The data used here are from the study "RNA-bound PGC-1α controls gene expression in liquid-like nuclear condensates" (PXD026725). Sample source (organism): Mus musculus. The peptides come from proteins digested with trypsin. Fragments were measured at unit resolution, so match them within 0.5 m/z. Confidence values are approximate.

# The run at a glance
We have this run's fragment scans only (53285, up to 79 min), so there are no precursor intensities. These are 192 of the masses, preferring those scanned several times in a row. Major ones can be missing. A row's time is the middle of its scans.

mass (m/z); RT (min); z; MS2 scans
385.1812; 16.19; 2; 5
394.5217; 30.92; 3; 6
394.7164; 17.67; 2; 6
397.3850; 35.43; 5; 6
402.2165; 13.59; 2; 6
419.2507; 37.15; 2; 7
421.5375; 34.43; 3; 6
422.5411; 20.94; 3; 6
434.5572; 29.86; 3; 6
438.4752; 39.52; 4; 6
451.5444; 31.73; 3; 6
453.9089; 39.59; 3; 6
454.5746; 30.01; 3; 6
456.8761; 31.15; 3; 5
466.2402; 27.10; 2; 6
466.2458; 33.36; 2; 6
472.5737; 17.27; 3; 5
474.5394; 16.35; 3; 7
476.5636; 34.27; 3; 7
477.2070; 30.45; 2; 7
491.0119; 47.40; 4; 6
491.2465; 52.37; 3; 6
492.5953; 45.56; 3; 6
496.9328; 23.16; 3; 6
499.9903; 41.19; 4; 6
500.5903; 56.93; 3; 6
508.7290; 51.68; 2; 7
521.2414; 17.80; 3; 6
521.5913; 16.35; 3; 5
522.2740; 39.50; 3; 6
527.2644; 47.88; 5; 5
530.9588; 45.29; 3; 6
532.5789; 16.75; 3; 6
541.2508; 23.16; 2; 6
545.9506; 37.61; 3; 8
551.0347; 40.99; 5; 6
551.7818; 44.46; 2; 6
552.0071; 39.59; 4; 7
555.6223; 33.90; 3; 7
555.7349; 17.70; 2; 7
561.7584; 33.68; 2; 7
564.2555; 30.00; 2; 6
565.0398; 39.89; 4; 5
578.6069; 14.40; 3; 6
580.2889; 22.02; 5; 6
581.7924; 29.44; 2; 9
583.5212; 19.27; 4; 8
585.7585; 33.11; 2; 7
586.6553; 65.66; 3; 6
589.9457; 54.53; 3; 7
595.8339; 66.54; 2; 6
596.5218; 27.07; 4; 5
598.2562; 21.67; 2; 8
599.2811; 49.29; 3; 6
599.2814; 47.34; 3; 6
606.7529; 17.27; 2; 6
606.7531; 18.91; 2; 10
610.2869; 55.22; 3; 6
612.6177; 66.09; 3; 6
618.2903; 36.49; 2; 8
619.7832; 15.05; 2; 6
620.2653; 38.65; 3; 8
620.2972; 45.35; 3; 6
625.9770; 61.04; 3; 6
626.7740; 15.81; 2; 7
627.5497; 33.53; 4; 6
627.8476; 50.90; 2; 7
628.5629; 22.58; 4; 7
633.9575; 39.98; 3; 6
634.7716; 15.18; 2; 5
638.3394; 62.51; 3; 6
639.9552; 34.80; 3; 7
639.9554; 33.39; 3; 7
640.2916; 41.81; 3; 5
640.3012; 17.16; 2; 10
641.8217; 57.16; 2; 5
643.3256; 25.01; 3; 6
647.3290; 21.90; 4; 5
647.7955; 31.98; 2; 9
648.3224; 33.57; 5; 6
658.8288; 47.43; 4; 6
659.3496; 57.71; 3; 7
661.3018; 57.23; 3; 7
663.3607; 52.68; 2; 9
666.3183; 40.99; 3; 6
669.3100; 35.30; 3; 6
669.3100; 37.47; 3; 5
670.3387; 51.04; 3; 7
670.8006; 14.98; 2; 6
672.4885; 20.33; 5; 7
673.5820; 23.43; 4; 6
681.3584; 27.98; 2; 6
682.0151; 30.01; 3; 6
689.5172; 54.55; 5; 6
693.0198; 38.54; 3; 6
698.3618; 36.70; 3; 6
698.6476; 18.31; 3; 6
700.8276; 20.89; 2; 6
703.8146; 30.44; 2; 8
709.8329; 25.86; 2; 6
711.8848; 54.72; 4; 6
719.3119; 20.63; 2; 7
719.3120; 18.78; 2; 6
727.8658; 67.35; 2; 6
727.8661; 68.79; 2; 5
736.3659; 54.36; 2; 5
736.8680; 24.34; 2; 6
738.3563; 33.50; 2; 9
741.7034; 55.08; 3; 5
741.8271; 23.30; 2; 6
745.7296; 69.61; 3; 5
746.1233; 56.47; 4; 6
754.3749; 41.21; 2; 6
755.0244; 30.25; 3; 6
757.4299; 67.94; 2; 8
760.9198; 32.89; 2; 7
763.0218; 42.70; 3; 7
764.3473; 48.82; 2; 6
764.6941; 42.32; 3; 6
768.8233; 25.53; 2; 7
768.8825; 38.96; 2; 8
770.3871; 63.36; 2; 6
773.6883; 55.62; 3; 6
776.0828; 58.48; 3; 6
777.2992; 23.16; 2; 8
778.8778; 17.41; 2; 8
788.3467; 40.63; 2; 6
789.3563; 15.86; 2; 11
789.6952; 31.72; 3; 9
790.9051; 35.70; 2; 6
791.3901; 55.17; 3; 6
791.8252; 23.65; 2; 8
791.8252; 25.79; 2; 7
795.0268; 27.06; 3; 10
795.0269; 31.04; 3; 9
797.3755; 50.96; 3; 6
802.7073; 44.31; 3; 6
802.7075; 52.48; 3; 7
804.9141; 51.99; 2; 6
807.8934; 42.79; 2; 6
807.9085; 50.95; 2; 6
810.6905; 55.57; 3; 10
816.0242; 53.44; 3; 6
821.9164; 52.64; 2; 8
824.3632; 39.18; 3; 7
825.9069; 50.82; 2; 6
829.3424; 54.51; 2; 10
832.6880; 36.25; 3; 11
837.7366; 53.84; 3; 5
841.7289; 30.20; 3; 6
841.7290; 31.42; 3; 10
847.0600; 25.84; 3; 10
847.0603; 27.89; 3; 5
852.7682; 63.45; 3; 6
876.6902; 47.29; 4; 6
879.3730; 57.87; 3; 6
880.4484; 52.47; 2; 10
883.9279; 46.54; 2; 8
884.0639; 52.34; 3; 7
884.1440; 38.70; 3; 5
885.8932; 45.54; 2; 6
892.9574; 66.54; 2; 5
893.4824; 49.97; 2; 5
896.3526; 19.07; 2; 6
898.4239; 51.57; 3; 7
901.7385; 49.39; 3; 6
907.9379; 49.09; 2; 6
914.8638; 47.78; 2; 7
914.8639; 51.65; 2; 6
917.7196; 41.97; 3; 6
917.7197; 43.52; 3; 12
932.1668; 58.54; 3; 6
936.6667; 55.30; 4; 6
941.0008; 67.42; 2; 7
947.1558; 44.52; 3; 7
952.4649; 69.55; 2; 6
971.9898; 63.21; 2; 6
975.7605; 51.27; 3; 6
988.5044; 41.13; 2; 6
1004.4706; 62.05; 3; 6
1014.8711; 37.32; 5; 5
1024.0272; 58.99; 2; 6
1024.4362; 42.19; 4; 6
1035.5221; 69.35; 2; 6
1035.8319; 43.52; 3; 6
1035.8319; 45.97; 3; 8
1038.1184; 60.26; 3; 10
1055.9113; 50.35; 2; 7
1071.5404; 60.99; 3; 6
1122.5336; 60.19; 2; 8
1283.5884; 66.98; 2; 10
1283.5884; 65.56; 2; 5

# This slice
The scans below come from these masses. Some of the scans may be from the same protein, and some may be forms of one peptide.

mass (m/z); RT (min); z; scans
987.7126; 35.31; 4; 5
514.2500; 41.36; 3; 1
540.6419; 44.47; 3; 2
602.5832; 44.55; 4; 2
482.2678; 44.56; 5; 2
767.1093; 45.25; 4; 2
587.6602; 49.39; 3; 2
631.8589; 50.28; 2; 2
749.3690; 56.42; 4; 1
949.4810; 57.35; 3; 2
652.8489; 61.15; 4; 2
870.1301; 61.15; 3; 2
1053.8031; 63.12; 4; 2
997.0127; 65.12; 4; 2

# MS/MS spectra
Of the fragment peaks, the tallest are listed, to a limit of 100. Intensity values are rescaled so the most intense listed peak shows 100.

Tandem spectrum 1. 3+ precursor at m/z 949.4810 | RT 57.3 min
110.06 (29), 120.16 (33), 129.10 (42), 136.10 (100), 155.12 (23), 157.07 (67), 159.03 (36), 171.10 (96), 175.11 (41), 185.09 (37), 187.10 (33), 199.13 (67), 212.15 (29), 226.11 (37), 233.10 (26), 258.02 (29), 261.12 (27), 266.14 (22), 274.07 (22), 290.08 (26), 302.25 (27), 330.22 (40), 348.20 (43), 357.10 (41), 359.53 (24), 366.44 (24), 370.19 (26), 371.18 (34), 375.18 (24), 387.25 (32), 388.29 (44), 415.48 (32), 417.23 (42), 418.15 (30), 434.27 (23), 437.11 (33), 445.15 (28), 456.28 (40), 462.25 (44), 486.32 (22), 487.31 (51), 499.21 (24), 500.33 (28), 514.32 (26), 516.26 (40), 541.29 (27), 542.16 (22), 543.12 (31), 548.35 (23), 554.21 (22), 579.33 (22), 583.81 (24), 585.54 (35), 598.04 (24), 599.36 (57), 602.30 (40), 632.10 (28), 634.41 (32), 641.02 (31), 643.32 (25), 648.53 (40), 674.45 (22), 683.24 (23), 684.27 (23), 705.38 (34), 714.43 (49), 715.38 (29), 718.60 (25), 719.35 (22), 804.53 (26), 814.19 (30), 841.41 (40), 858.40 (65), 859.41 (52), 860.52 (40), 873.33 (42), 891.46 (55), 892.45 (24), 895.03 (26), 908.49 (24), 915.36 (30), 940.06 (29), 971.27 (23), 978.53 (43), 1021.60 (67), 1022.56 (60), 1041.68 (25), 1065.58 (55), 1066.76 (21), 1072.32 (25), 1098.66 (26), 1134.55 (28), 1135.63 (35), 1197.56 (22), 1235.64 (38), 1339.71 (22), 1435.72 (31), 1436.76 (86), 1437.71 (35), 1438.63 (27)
What each peak is:
mz,ion
129.10,y1-H2O
171.10,a2
199.13,b2
357.10,b6 2+
370.19,y3-H2O
388.29,y3
487.31,y4
602.30,y5
683.24,y13 2+ or b12-H2O 2+
804.53,y7
841.41,b7
891.46,y8
892.45,y8 isotope
978.53,y9
1065.58,y10
1066.76,y10 isotope
1197.56,b10
1235.64,y12
Candidates, best first: {"VVEC(cam)KPQPC(cam)VVSVEGLSSSTTDVQLK": 0.99}

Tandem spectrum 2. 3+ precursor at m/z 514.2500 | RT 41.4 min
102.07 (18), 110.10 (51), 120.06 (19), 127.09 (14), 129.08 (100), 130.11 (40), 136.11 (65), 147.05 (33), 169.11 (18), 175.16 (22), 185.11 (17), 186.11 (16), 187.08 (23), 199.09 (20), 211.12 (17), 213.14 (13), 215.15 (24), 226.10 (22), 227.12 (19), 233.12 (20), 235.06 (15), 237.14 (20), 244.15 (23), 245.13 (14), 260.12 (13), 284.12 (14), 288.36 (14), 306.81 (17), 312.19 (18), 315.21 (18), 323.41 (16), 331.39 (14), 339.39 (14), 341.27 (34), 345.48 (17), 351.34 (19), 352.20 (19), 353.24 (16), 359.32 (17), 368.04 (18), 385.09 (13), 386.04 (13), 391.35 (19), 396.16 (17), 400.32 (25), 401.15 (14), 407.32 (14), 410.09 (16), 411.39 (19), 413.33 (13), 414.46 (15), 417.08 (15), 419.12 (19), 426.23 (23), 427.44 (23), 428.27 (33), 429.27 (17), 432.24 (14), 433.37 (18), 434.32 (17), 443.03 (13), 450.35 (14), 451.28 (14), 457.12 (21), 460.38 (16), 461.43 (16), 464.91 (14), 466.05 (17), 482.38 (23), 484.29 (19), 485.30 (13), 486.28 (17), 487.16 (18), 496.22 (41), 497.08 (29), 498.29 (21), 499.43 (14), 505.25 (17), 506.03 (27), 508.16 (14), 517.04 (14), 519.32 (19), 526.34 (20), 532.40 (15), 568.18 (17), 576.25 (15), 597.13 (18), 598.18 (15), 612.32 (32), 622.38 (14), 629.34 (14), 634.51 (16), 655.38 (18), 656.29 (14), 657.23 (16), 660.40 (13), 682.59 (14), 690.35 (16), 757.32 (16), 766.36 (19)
What each peak is: nothing assigned
Candidates, best first: no confident match

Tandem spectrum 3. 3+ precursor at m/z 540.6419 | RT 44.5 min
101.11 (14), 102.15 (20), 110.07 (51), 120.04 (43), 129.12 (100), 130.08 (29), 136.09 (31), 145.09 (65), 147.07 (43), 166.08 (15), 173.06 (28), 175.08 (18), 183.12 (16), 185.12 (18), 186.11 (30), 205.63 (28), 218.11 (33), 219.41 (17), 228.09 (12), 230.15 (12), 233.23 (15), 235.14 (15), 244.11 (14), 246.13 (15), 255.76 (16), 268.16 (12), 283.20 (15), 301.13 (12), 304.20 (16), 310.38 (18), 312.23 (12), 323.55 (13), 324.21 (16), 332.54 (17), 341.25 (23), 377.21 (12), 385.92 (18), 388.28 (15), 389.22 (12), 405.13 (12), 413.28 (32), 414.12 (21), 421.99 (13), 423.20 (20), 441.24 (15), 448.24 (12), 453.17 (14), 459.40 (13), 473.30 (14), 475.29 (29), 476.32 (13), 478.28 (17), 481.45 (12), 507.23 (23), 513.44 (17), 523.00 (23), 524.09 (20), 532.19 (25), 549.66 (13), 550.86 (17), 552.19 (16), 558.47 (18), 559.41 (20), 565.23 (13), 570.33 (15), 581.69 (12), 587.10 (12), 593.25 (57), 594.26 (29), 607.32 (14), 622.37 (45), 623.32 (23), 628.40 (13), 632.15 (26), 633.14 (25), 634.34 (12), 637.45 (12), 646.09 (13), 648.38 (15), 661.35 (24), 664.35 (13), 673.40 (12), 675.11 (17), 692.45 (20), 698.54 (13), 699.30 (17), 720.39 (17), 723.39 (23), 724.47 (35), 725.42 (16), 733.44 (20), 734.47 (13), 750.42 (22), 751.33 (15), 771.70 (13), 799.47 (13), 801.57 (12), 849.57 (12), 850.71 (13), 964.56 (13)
What each peak is:
mz,ion
110.07,y2 2+
120.04,imm. F
129.12,y1-H2O
145.09,a2
147.07,y1
173.06,b2
218.11,y2
230.15,b3
388.28,y4
475.29,y5
622.37,y6
623.32,y6 isotope
724.47,y14 2+
750.42,y7
964.56,y9
Candidates, best first: {"TAGKGKLDVQFSGLAK": 0.99}

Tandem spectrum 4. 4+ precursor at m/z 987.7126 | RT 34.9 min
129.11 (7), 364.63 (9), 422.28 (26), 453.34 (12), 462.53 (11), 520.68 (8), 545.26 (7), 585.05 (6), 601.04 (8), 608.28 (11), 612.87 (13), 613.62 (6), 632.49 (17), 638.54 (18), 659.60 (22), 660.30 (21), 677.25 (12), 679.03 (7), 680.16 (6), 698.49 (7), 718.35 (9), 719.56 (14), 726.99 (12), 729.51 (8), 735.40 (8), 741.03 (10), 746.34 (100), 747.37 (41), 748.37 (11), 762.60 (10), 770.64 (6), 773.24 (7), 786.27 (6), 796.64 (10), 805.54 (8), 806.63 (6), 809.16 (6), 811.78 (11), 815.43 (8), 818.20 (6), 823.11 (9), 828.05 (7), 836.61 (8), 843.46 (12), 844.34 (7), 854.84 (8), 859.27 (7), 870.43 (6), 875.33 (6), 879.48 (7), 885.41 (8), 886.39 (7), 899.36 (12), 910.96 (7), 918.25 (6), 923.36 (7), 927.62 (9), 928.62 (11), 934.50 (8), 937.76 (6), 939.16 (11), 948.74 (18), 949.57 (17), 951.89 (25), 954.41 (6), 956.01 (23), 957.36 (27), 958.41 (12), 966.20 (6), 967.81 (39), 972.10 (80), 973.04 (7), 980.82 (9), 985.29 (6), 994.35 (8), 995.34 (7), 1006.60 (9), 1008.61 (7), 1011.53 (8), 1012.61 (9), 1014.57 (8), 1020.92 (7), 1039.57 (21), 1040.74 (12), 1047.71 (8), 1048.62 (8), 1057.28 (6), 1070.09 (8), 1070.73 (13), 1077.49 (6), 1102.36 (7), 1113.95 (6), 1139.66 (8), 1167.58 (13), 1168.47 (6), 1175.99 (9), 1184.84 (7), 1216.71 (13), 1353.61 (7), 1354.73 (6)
What each peak is:
mz,ion
129.11,a1
422.28,b7 2+
545.26,b4
612.87,b11 2+
677.25,b12 2+
726.99,b13 2+
741.03,y20 3+
746.34,b6
747.37,b6 isotope
815.43,a7
843.46,b7
844.34,b7 isotope
957.36,b27 3+
1011.53,a9
1039.57,b9
1040.74,b9 isotope
1167.58,b10
1168.47,b10 isotope
Candidates, best first: {"RPQYSNPPVQGEVM(ox)EGADNQGAGEQGRPVRQNM(ox)YR": 0.90}

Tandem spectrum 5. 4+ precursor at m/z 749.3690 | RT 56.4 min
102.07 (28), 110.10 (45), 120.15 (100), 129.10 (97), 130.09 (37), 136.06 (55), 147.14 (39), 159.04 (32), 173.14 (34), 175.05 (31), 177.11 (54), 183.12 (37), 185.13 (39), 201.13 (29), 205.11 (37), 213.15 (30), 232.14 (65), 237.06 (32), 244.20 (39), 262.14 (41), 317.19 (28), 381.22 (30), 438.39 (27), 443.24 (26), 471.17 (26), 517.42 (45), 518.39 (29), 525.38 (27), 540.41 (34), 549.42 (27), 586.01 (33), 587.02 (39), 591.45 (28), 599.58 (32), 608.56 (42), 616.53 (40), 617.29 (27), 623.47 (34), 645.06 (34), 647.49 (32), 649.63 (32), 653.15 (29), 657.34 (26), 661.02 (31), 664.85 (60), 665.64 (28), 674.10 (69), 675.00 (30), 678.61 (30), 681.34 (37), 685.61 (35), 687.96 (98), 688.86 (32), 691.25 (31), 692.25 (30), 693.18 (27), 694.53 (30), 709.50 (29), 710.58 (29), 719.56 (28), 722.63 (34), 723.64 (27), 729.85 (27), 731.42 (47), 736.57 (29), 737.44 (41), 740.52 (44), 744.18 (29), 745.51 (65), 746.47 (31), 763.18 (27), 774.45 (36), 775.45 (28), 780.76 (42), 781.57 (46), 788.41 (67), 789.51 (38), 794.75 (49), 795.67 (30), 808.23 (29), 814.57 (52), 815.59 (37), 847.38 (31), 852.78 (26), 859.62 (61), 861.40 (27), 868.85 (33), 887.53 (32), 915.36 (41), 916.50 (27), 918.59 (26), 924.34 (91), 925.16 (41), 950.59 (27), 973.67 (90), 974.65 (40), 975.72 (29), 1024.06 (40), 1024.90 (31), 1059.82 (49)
What each peak is:
mz,ion
110.10,imm. H
120.15,imm. F
136.06,imm. Y
147.14,y1
159.04,b2
244.20,a3
317.19,y3
471.17,b5
517.42,y5
591.45,b6-NH3
616.53,y6
623.47,b11 2+
674.10,b12 2+
719.56,b7-H2O
731.42,y7
736.57,b20 3+
737.44,b7
788.41,y8
789.51,y8 isotope
861.40,b15 2+
918.59,b9-NH3
973.67,y10
974.65,y10 isotope
Candidates, best first: {"TGLKAHEPTYFTVDC(cam)TEAGQGDVSIGIK": 0.99}

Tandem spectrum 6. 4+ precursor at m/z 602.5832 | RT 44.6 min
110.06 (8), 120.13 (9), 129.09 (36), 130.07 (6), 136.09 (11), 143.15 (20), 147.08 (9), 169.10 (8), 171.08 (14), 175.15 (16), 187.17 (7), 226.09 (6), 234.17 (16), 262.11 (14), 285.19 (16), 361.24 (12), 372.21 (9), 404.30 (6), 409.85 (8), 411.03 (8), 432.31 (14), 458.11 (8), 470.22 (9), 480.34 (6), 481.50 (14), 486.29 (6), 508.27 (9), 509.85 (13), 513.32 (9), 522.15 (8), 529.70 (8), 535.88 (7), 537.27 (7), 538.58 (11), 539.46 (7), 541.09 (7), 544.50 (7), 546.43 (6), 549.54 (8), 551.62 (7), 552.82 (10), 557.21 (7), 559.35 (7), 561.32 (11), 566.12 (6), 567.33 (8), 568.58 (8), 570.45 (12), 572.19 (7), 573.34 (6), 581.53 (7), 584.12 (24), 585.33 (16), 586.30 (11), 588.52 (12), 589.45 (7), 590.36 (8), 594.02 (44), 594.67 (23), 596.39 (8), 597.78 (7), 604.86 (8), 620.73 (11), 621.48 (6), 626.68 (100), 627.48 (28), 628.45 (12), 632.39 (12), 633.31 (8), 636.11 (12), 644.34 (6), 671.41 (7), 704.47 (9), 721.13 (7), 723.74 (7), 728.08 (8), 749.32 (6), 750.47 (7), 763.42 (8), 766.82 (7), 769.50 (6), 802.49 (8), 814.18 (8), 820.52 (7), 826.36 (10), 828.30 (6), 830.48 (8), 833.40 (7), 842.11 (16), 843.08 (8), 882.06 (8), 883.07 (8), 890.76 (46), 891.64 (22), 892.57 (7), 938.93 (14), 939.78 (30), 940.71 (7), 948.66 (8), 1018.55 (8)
What each peak is:
mz,ion
110.06,imm. H
120.13,imm. F
129.09,y1-H2O
143.15,a2
147.08,y1
285.19,b3
404.30,a4
432.31,b4
513.32,b5-H2O or y4
594.02,y16 3+
626.68,y17 3+ or y5
671.41,y11 2+
721.13,y12 2+
763.42,y6
842.11,y15 2+
890.76,y16 2+
948.66,y8
Candidates, best first: {"AVNFVPPGANVQHQGQHLRPLK": 0.99}

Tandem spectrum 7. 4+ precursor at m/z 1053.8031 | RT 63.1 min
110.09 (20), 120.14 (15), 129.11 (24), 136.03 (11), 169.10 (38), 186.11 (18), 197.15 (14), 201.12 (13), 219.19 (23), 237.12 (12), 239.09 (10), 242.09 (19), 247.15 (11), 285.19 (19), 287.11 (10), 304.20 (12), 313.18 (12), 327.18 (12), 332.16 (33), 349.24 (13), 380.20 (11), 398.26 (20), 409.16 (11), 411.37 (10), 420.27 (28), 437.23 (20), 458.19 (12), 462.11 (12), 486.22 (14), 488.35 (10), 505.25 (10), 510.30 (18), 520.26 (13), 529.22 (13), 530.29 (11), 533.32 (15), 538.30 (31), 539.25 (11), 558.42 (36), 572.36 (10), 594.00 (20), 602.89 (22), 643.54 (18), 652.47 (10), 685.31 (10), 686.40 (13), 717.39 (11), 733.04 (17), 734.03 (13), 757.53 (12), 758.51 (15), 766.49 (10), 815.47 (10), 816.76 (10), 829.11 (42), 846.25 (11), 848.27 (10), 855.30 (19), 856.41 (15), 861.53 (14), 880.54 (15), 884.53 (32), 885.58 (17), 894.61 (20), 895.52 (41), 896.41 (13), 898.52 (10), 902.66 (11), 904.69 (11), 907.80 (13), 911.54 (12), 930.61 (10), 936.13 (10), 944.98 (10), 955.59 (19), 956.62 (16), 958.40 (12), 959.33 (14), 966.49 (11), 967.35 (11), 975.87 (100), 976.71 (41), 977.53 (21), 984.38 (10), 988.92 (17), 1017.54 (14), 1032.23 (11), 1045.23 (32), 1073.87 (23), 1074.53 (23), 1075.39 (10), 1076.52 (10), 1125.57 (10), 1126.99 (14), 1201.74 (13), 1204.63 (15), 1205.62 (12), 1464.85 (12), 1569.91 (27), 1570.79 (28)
What each peak is:
mz,ion
120.14,imm. F
129.11,y1-H2O
136.03,imm. Y
219.19,a2
247.15,b2
538.30,b9 2+
558.42,y5
602.89,b10 2+
652.47,b11 2+
686.40,y6
733.04,y14 2+
758.51,b6
766.49,b13 2+
815.47,b7
884.53,y8
885.58,y8 isotope
895.52,b8-NH3
896.41,b8-NH3 isotope
898.52,b15 2+ or y17 2+
955.59,y9
975.87,y19 2+
1125.57,y11
1204.63,b10
1205.62,b10 isotope
1464.85,y14
Candidates, best first: {"FVPREEGPYEVEVTYDGVPVPGSPFPLEAVAPTKPSKVK": 0.99}

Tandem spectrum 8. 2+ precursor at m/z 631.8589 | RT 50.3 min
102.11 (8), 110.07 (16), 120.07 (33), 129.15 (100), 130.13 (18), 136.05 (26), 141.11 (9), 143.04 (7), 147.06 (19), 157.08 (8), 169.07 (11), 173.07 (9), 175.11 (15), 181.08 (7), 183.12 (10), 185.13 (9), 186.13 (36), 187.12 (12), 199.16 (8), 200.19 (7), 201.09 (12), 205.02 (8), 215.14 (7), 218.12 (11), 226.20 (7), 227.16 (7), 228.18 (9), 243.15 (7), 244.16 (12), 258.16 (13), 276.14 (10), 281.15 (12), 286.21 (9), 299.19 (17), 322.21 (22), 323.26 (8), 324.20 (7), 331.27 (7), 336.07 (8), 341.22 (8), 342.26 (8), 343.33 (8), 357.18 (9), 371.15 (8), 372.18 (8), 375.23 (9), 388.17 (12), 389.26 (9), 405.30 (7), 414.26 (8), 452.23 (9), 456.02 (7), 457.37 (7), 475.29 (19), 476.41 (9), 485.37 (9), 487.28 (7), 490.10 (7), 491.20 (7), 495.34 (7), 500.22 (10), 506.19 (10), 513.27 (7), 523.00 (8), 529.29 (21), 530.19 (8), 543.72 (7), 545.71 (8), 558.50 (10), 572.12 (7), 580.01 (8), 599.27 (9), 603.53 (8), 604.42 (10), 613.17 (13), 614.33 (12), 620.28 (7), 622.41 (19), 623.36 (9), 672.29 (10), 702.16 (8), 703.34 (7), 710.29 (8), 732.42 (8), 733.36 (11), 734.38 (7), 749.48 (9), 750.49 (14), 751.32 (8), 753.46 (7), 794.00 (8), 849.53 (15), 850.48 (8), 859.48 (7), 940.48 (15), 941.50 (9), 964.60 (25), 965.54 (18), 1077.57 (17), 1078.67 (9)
Relative to scan 3, the neutral mass is about 357.20 Da lighter. Shared peaks include scan 3's y1, y2, y4, y5, y6, y7 and y9.
What each peak is:
mz,ion
120.07,imm. F
129.15,y1-H2O
147.06,y1
169.07,b2-NH3
186.13,b2
201.09,y2-NH3
218.12,y2
281.15,b3-H2O
299.19,b3
331.27,y3
388.17,y4
414.26,b4
457.37,y5-H2O
475.29,y5
485.37,a5
495.34,b5-H2O
513.27,b5
603.53,y11 2+
622.41,y6
732.42,y7-H2O
733.36,y7-NH3
734.38,y7-NH3 isotope
750.49,y7
751.32,y7 isotope
849.53,y8
850.48,y8 isotope
964.60,y9
965.54,y9 isotope
1077.57,y10
1078.67,y10 isotope
Candidates, best first: {"GKLDVQFSGLAK": 0.99}

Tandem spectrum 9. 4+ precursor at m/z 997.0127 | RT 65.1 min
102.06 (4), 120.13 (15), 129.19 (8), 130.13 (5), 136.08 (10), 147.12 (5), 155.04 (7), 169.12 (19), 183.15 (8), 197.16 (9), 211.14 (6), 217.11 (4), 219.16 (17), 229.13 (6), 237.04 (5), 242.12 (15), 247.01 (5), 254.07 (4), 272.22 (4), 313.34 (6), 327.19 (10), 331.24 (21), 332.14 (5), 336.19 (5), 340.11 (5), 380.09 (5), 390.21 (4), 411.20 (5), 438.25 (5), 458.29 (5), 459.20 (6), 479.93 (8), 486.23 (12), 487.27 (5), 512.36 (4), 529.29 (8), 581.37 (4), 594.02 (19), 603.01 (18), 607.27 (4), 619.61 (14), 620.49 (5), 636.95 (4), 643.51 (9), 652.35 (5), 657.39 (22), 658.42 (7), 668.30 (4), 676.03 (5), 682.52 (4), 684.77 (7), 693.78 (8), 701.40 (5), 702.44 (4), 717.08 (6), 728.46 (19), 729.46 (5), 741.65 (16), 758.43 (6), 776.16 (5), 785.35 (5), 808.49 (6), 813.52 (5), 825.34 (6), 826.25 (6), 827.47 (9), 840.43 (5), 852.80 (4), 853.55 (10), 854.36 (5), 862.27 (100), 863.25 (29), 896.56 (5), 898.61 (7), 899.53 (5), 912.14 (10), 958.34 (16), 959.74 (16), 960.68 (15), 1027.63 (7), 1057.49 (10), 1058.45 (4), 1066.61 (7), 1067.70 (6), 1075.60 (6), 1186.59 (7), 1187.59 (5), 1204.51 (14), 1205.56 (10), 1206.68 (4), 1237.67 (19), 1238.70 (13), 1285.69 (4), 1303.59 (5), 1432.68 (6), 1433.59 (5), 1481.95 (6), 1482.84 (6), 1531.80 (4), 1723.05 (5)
Relative to scan 7, this peptide measures about 227.16 Da lighter. The peaks in common include scan 7's b6, b10, b10 2+ and b11 2+. Shifted by that mass: scan 7's y5 to 331.24 (y3 here), y6 to 459.20 (y4 here), y8 to 657.39 (y6 here), y9 to 728.46 (y7 here), y14 to 1237.67 (y12 here).
What each peak is:
mz,ion
120.13,imm. F
136.08,imm. Y
147.12,y1
217.11,y2-NH3
219.16,a2
229.13,b2-H2O
327.19,b3-NH3
331.24,y3
459.20,y4
603.01,b10 2+
619.61,y12 2+
652.35,b11 2+
657.39,y6
658.42,y6 isotope
728.46,y7
729.46,y7 isotope
741.65,y14 2+
758.43,b6
813.52,y16 2+
827.47,y8
862.27,y17 2+
1027.63,y10
1057.49,b9-H2O
1075.60,b9
1186.59,b10-H2O
1204.51,b10
1205.56,b10 isotope
1237.67,y12
1238.70,y12 isotope
1285.69,b11-H2O
1303.59,b11
1432.68,b12
1433.59,b12 isotope
1481.95,y14
1482.84,y14 isotope
1531.80,b13
1723.05,y17
Candidates, best first: {"FVPREEGPYEVEVTYDGVPVPGSPFPLEAVAPTKPSK": 0.99}

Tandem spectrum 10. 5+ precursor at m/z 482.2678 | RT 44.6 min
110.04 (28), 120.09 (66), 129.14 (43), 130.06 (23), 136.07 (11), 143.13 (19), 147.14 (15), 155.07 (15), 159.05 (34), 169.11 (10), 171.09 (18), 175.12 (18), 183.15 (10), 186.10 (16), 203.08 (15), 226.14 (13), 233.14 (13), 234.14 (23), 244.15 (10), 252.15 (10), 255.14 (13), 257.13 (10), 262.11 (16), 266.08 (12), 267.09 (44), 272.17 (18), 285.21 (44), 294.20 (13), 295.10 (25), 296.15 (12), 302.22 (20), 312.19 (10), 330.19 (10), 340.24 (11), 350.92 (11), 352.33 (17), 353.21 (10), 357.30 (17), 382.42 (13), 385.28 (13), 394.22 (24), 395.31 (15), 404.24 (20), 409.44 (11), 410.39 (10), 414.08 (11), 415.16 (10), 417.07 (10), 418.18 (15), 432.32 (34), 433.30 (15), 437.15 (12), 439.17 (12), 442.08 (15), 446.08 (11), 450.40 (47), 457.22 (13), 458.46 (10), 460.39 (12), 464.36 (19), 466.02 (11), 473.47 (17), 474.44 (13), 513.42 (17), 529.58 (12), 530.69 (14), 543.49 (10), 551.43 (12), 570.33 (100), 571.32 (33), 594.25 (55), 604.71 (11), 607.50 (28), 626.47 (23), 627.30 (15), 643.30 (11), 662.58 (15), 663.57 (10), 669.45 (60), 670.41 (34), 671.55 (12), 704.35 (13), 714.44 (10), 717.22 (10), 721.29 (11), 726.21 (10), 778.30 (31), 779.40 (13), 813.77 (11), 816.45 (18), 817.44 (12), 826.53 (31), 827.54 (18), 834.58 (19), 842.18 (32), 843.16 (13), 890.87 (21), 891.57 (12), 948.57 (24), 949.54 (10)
Same neutral mass as scan 6, in a different charge state and at about the same time. Shared peaks include scan 6's b3, b4, y1, y8, y15 2+ and y16 3+.
What each peak is:
mz,ion
110.04,imm. H
120.09,imm. F
129.14,y1-H2O
143.13,a2 or b3 2+
147.14,y1
171.09,b2
267.09,b3-H2O
285.21,b3
357.30,y3
432.32,b4
513.42,y4
594.25,y16 3+
626.47,y5
778.30,y13 2+
842.18,y15 2+
891.57,y7 or b17 2+
948.57,y8
Candidates, best first: {"AVNFVPPGANVQHQGQHLRPLK": 0.99}

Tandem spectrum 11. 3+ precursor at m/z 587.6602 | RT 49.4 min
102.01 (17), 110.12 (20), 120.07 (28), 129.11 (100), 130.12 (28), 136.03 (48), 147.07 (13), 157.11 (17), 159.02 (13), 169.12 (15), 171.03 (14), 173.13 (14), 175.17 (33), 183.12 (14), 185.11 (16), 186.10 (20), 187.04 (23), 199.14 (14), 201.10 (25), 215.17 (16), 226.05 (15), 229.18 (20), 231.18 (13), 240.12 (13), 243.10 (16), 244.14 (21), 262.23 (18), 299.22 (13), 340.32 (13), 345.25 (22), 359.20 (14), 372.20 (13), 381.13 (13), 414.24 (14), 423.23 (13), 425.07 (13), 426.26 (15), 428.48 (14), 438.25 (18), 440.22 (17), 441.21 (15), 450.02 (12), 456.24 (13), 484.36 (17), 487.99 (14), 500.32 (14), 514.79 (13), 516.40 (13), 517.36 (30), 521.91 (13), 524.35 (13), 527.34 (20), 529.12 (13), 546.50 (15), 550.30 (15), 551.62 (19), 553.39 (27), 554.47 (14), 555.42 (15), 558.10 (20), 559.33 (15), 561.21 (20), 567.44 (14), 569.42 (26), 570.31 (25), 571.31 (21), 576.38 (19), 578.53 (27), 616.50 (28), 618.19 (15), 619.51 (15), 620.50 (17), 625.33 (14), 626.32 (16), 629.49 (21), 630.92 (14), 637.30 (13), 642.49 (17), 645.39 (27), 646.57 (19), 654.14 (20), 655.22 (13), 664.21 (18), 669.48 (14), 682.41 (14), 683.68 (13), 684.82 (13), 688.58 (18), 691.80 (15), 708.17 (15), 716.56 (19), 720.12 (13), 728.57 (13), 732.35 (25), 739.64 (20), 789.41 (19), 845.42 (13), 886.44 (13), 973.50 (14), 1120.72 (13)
Compared with scan 8, the neutral mass is about 498.26 Da heavier. Shared peaks include scan 8's b2, b3 and b4. Shifted by that mass: that scan's y1 to 645.39 (y6 here), y2 to 716.56 (y7 here), y4 to 886.44 (y9 here), y5 to 973.50 (y10 here), y6 to 1120.72 (y11 here).
What each peak is:
mz,ion
120.07,imm. F
175.17,y1
186.10,b2
299.22,b3
345.25,y3
414.24,b4
438.25,b8 2+
517.36,y5
645.39,y6
716.56,y7
886.44,y9
973.50,y10
1120.72,y11
Candidates, best first: {"GKLDVQFSGLAKGDAVR": 0.99}

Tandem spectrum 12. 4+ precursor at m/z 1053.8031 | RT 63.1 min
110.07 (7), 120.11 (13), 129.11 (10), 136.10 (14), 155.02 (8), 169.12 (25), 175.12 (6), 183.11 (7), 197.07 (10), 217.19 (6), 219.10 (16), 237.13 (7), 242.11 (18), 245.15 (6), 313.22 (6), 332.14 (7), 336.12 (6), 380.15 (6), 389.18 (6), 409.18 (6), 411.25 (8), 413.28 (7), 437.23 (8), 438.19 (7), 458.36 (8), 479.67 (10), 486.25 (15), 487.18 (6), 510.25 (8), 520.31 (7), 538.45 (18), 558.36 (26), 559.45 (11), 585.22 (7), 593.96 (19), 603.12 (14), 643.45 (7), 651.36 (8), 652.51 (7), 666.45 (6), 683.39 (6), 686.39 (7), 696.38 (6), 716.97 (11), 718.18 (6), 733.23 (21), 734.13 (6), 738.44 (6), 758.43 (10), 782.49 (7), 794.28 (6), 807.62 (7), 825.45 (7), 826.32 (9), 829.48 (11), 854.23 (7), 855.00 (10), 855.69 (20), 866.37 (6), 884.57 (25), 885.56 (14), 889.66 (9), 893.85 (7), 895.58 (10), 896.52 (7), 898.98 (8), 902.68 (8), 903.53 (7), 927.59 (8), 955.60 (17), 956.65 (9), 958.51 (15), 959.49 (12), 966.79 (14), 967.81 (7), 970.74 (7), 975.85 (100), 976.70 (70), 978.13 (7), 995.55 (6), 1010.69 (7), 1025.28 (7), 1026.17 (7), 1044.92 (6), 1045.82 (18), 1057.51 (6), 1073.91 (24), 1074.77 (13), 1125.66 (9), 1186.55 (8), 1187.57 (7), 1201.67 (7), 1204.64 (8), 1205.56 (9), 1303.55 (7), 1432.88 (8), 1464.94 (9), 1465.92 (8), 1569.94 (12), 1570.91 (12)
The same precursor as scan 7 and at about the same time. Recurring here: scan 7's y5, y6, y8, y9, y11, y14, y14 2+ and y19 2+.
What each peak is:
mz,ion
120.11,imm. F
129.11,y1-H2O
136.10,imm. Y
219.10,a2
538.45,b9 2+
558.36,y5
559.45,y5 isotope
603.12,b10 2+
686.39,y6
716.97,b12 2+
733.23,y14 2+
758.43,b6
855.00,y16 2+ or y25-H2O 3+
884.57,y8
885.56,y8 isotope
895.58,b8-NH3
896.52,b8-NH3 isotope
955.60,y9
956.65,y9 isotope
966.79,y19-H2O 2+
975.85,y19 2+
1025.28,y20 2+
1057.51,b9-H2O
1125.66,y11
1186.55,b10-H2O
1204.64,b10
1303.55,b11
1464.94,y14
1465.92,y14 isotope
Candidates, best first: {"FVPREEGPYEVEVTYDGVPVPGSPFPLEAVAPTKPSKVK": 0.90}

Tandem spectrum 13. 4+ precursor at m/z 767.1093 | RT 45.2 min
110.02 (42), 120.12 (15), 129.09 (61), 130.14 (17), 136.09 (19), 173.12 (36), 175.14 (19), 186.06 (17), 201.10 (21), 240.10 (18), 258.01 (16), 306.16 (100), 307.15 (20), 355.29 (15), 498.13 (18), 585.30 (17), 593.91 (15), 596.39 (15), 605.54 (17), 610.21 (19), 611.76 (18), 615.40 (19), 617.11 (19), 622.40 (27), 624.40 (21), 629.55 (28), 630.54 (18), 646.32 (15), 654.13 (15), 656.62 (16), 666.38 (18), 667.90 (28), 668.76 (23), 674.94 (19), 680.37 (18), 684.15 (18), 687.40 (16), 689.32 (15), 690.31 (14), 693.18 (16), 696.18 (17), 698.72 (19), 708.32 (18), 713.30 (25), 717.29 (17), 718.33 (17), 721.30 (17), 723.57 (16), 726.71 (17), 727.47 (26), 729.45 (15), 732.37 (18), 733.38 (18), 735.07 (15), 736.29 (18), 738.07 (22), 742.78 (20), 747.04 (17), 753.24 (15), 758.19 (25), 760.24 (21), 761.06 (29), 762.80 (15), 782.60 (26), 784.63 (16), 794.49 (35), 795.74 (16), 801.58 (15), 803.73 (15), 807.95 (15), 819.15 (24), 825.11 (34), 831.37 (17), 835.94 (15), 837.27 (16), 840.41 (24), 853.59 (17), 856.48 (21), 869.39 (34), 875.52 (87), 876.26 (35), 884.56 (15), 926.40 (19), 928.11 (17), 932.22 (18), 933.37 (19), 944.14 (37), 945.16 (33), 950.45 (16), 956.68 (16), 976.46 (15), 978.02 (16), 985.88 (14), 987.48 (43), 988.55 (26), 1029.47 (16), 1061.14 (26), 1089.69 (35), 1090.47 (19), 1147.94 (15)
What each peak is:
mz,ion
110.02,imm. H
120.12,imm. F
173.12,a2
175.14,y1
201.10,b2
240.10,b3-H2O
258.01,b3
306.16,y2
615.40,y5
762.80,p-H2O 4+
794.49,y21 3+
825.11,y14 2+
840.41,y7
875.52,y15 2+
944.14,y16 2+
987.48,y17 2+
1061.14,y18 2+
1089.69,y19 2+
Candidates, best first: {"LSGGQGGESDGFSHTEGQPQRLPQPPDMR": 0.99}

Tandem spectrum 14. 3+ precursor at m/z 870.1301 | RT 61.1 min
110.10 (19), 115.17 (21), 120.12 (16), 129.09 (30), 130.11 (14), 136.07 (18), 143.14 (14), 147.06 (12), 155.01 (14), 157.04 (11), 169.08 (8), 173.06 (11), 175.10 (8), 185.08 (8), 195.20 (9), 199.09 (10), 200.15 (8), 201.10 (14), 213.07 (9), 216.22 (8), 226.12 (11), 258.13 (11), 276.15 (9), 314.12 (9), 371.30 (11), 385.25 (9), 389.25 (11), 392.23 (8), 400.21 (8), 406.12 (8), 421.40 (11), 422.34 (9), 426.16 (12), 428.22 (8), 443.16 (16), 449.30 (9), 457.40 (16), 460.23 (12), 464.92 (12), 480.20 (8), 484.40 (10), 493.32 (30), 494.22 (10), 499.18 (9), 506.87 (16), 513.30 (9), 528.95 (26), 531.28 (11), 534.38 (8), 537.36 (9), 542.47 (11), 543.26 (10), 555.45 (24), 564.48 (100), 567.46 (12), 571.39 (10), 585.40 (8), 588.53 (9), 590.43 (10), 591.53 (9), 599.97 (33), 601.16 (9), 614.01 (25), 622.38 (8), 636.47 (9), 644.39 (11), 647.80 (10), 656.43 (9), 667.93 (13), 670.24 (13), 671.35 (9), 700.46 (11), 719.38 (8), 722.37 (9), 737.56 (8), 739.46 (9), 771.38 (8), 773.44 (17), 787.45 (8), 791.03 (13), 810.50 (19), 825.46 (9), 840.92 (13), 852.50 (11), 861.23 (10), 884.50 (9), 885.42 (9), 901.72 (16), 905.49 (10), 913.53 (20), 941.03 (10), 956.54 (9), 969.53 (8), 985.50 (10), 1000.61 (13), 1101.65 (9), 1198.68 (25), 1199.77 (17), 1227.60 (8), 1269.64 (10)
What each peak is:
mz,ion
110.10,imm. H
115.17,a2
136.07,imm. Y
143.14,b2
147.06,y1
276.15,y2
314.12,b5
371.30,y3-H2O
389.25,y3
400.21,a6
428.22,b6
457.40,b10 2+
460.23,y4
506.87,b11 2+
513.30,y5-H2O
531.28,y5
564.48,b12 2+
599.97,y11 2+
614.01,b13 2+
644.39,y6
719.38,b8
773.44,y7
884.50,y8-NH3
913.53,b10
1000.61,y9
1101.65,y10
1198.68,y11
1199.77,y11 isotope
1269.64,y12 or y25 2+
Candidates, best first: {"AAGGGNYKGHVDVLAPTVQELAALEK": 0.99}

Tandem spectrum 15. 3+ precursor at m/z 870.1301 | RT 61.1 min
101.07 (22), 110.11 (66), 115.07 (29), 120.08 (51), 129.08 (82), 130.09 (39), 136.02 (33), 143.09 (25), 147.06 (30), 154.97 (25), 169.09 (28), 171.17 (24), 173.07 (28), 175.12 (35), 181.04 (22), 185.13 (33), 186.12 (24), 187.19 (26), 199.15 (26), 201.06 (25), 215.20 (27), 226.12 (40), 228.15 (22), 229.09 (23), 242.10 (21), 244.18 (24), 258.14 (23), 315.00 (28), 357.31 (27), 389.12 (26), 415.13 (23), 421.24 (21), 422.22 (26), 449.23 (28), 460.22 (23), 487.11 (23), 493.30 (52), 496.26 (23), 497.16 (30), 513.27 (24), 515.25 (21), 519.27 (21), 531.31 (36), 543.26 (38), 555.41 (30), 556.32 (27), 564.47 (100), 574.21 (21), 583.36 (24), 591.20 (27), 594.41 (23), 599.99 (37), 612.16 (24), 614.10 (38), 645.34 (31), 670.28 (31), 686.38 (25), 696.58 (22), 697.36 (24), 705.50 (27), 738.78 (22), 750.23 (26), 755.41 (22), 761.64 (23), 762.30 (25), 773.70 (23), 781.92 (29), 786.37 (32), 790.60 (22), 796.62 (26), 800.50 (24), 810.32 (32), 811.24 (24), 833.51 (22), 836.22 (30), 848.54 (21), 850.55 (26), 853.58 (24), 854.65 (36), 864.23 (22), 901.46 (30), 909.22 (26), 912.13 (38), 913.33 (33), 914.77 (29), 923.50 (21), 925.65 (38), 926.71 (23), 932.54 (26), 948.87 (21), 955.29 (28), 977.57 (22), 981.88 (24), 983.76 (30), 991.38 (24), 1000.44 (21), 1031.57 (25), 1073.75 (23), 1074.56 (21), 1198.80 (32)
The same precursor as scan 14 and at about the same time. Recurring here: scan 14's b13 2+, y1, y3, y4, y5, y9, y11 and y11 2+.
What each peak is:
mz,ion
110.11,imm. H
115.07,a2
129.08,y1-H2O or b4 2+
136.02,imm. Y
143.09,b2
147.06,y1
258.14,y2-H2O
389.12,y3
460.22,y4
513.27,y5-H2O
531.31,y5
564.47,b12 2+
574.21,b7-NH3
591.20,b7
599.99,y11 2+
614.10,b13 2+
670.28,b14 2+
755.41,y7-H2O
848.54,y16 2+
854.65,b18 2+
864.23,p-H2O 3+
901.46,y8
1000.44,y9
1198.80,y11
Candidates, best first: {"AAGGGNYKGHVDVLAPTVQELAALEK": 0.99}

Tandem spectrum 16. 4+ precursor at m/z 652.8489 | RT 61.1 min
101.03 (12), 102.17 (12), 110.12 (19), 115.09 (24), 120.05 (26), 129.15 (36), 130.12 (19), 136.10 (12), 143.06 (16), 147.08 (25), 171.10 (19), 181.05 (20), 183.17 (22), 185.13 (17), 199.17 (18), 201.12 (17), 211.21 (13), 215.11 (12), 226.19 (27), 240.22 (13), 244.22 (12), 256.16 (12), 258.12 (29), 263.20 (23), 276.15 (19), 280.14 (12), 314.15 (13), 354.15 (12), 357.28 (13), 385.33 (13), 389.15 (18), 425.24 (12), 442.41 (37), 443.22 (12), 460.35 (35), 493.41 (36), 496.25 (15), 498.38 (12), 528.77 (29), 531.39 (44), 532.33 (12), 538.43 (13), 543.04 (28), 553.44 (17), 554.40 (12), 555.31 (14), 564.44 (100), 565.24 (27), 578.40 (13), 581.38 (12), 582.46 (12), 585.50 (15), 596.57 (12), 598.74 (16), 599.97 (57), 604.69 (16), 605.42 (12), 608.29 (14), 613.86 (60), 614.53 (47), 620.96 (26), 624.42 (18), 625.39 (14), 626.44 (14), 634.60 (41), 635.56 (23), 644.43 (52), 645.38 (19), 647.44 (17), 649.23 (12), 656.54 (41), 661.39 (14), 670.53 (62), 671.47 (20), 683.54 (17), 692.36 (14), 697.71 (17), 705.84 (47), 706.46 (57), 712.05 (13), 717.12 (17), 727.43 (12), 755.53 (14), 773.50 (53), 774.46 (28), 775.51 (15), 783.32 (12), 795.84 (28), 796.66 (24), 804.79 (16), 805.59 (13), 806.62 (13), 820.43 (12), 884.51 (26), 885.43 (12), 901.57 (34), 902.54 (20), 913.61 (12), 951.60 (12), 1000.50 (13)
Same neutral mass as scan 14, at another charge and at about the same time. Recurring here: scan 14's b13 2+, y1, y2, y4, y5, y6, y7 and y11 2+.
What each peak is:
mz,ion
110.12,imm. H
129.15,y1-H2O
136.10,imm. Y
143.06,b2
147.08,y1
276.15,y2
314.15,b5
460.35,y4
531.39,y5
532.33,y5 isotope
564.44,b12 2+
599.97,y11 2+
613.86,b13 2+
644.43,y6
645.38,y6 isotope
670.53,b14 2+
705.84,b15 2+
755.53,y7-H2O
773.50,y7
774.46,y7 isotope
884.51,y8-NH3
885.43,y8-NH3 isotope
901.57,y8
902.54,y8 isotope
Candidates, best first: {"AAGGGNYKGHVDVLAPTVQELAALEK": 0.99}

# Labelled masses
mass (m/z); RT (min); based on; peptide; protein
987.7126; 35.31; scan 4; RPQYSNPPVQGEVM(ox)EGADNQGAGEQGRPVRQNM(ox)YR; Ybx1
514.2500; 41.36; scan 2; unlabelled; -
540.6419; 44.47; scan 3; TAGKGKLDVQFSGLAK; Flna
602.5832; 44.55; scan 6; AVNFVPPGANVQHQGQHLRPLK; Rbm33
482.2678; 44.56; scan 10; AVNFVPPGANVQHQGQHLRPLK; Rbm33
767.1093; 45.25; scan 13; LSGGQGGESDGFSHTEGQPQRLPQPPDMR; Rbm33
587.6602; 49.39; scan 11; GKLDVQFSGLAKGDAVR; Flna
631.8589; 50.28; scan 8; GKLDVQFSGLAK; Flna
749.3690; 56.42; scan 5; TGLKAHEPTYFTVDC(cam)TEAGQGDVSIGIK; Flna
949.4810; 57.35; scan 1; VVEC(cam)KPQPC(cam)VVSVEGLSSSTTDVQLK; Rbm33
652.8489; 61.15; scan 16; AAGGGNYKGHVDVLAPTVQELAALEK; Ddx1
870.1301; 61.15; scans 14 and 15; AAGGGNYKGHVDVLAPTVQELAALEK; Ddx1
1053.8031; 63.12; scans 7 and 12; FVPREEGPYEVEVTYDGVPVPGSPFPLEAVAPTKPSKVK; Flna
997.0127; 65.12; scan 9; FVPREEGPYEVEVTYDGVPVPGSPFPLEAVAPTKPSK; Flna

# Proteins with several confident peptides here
- Scans 1, 6, 10 and 13: 3 peptides of RNA-binding protein 33 (Rbm33, Q9CXK9). These scans cover residues 958-979, 1050-1078 and 1151-1176 of its 1231 residues.
- Scans 3, 5, 7, 8, 9, 11 and 12: 6 peptides of Filamin-A (Flna, Q8BTM8). These scans cover residues 782-809, 901-921 and 1033-1071 of its 2647 residues.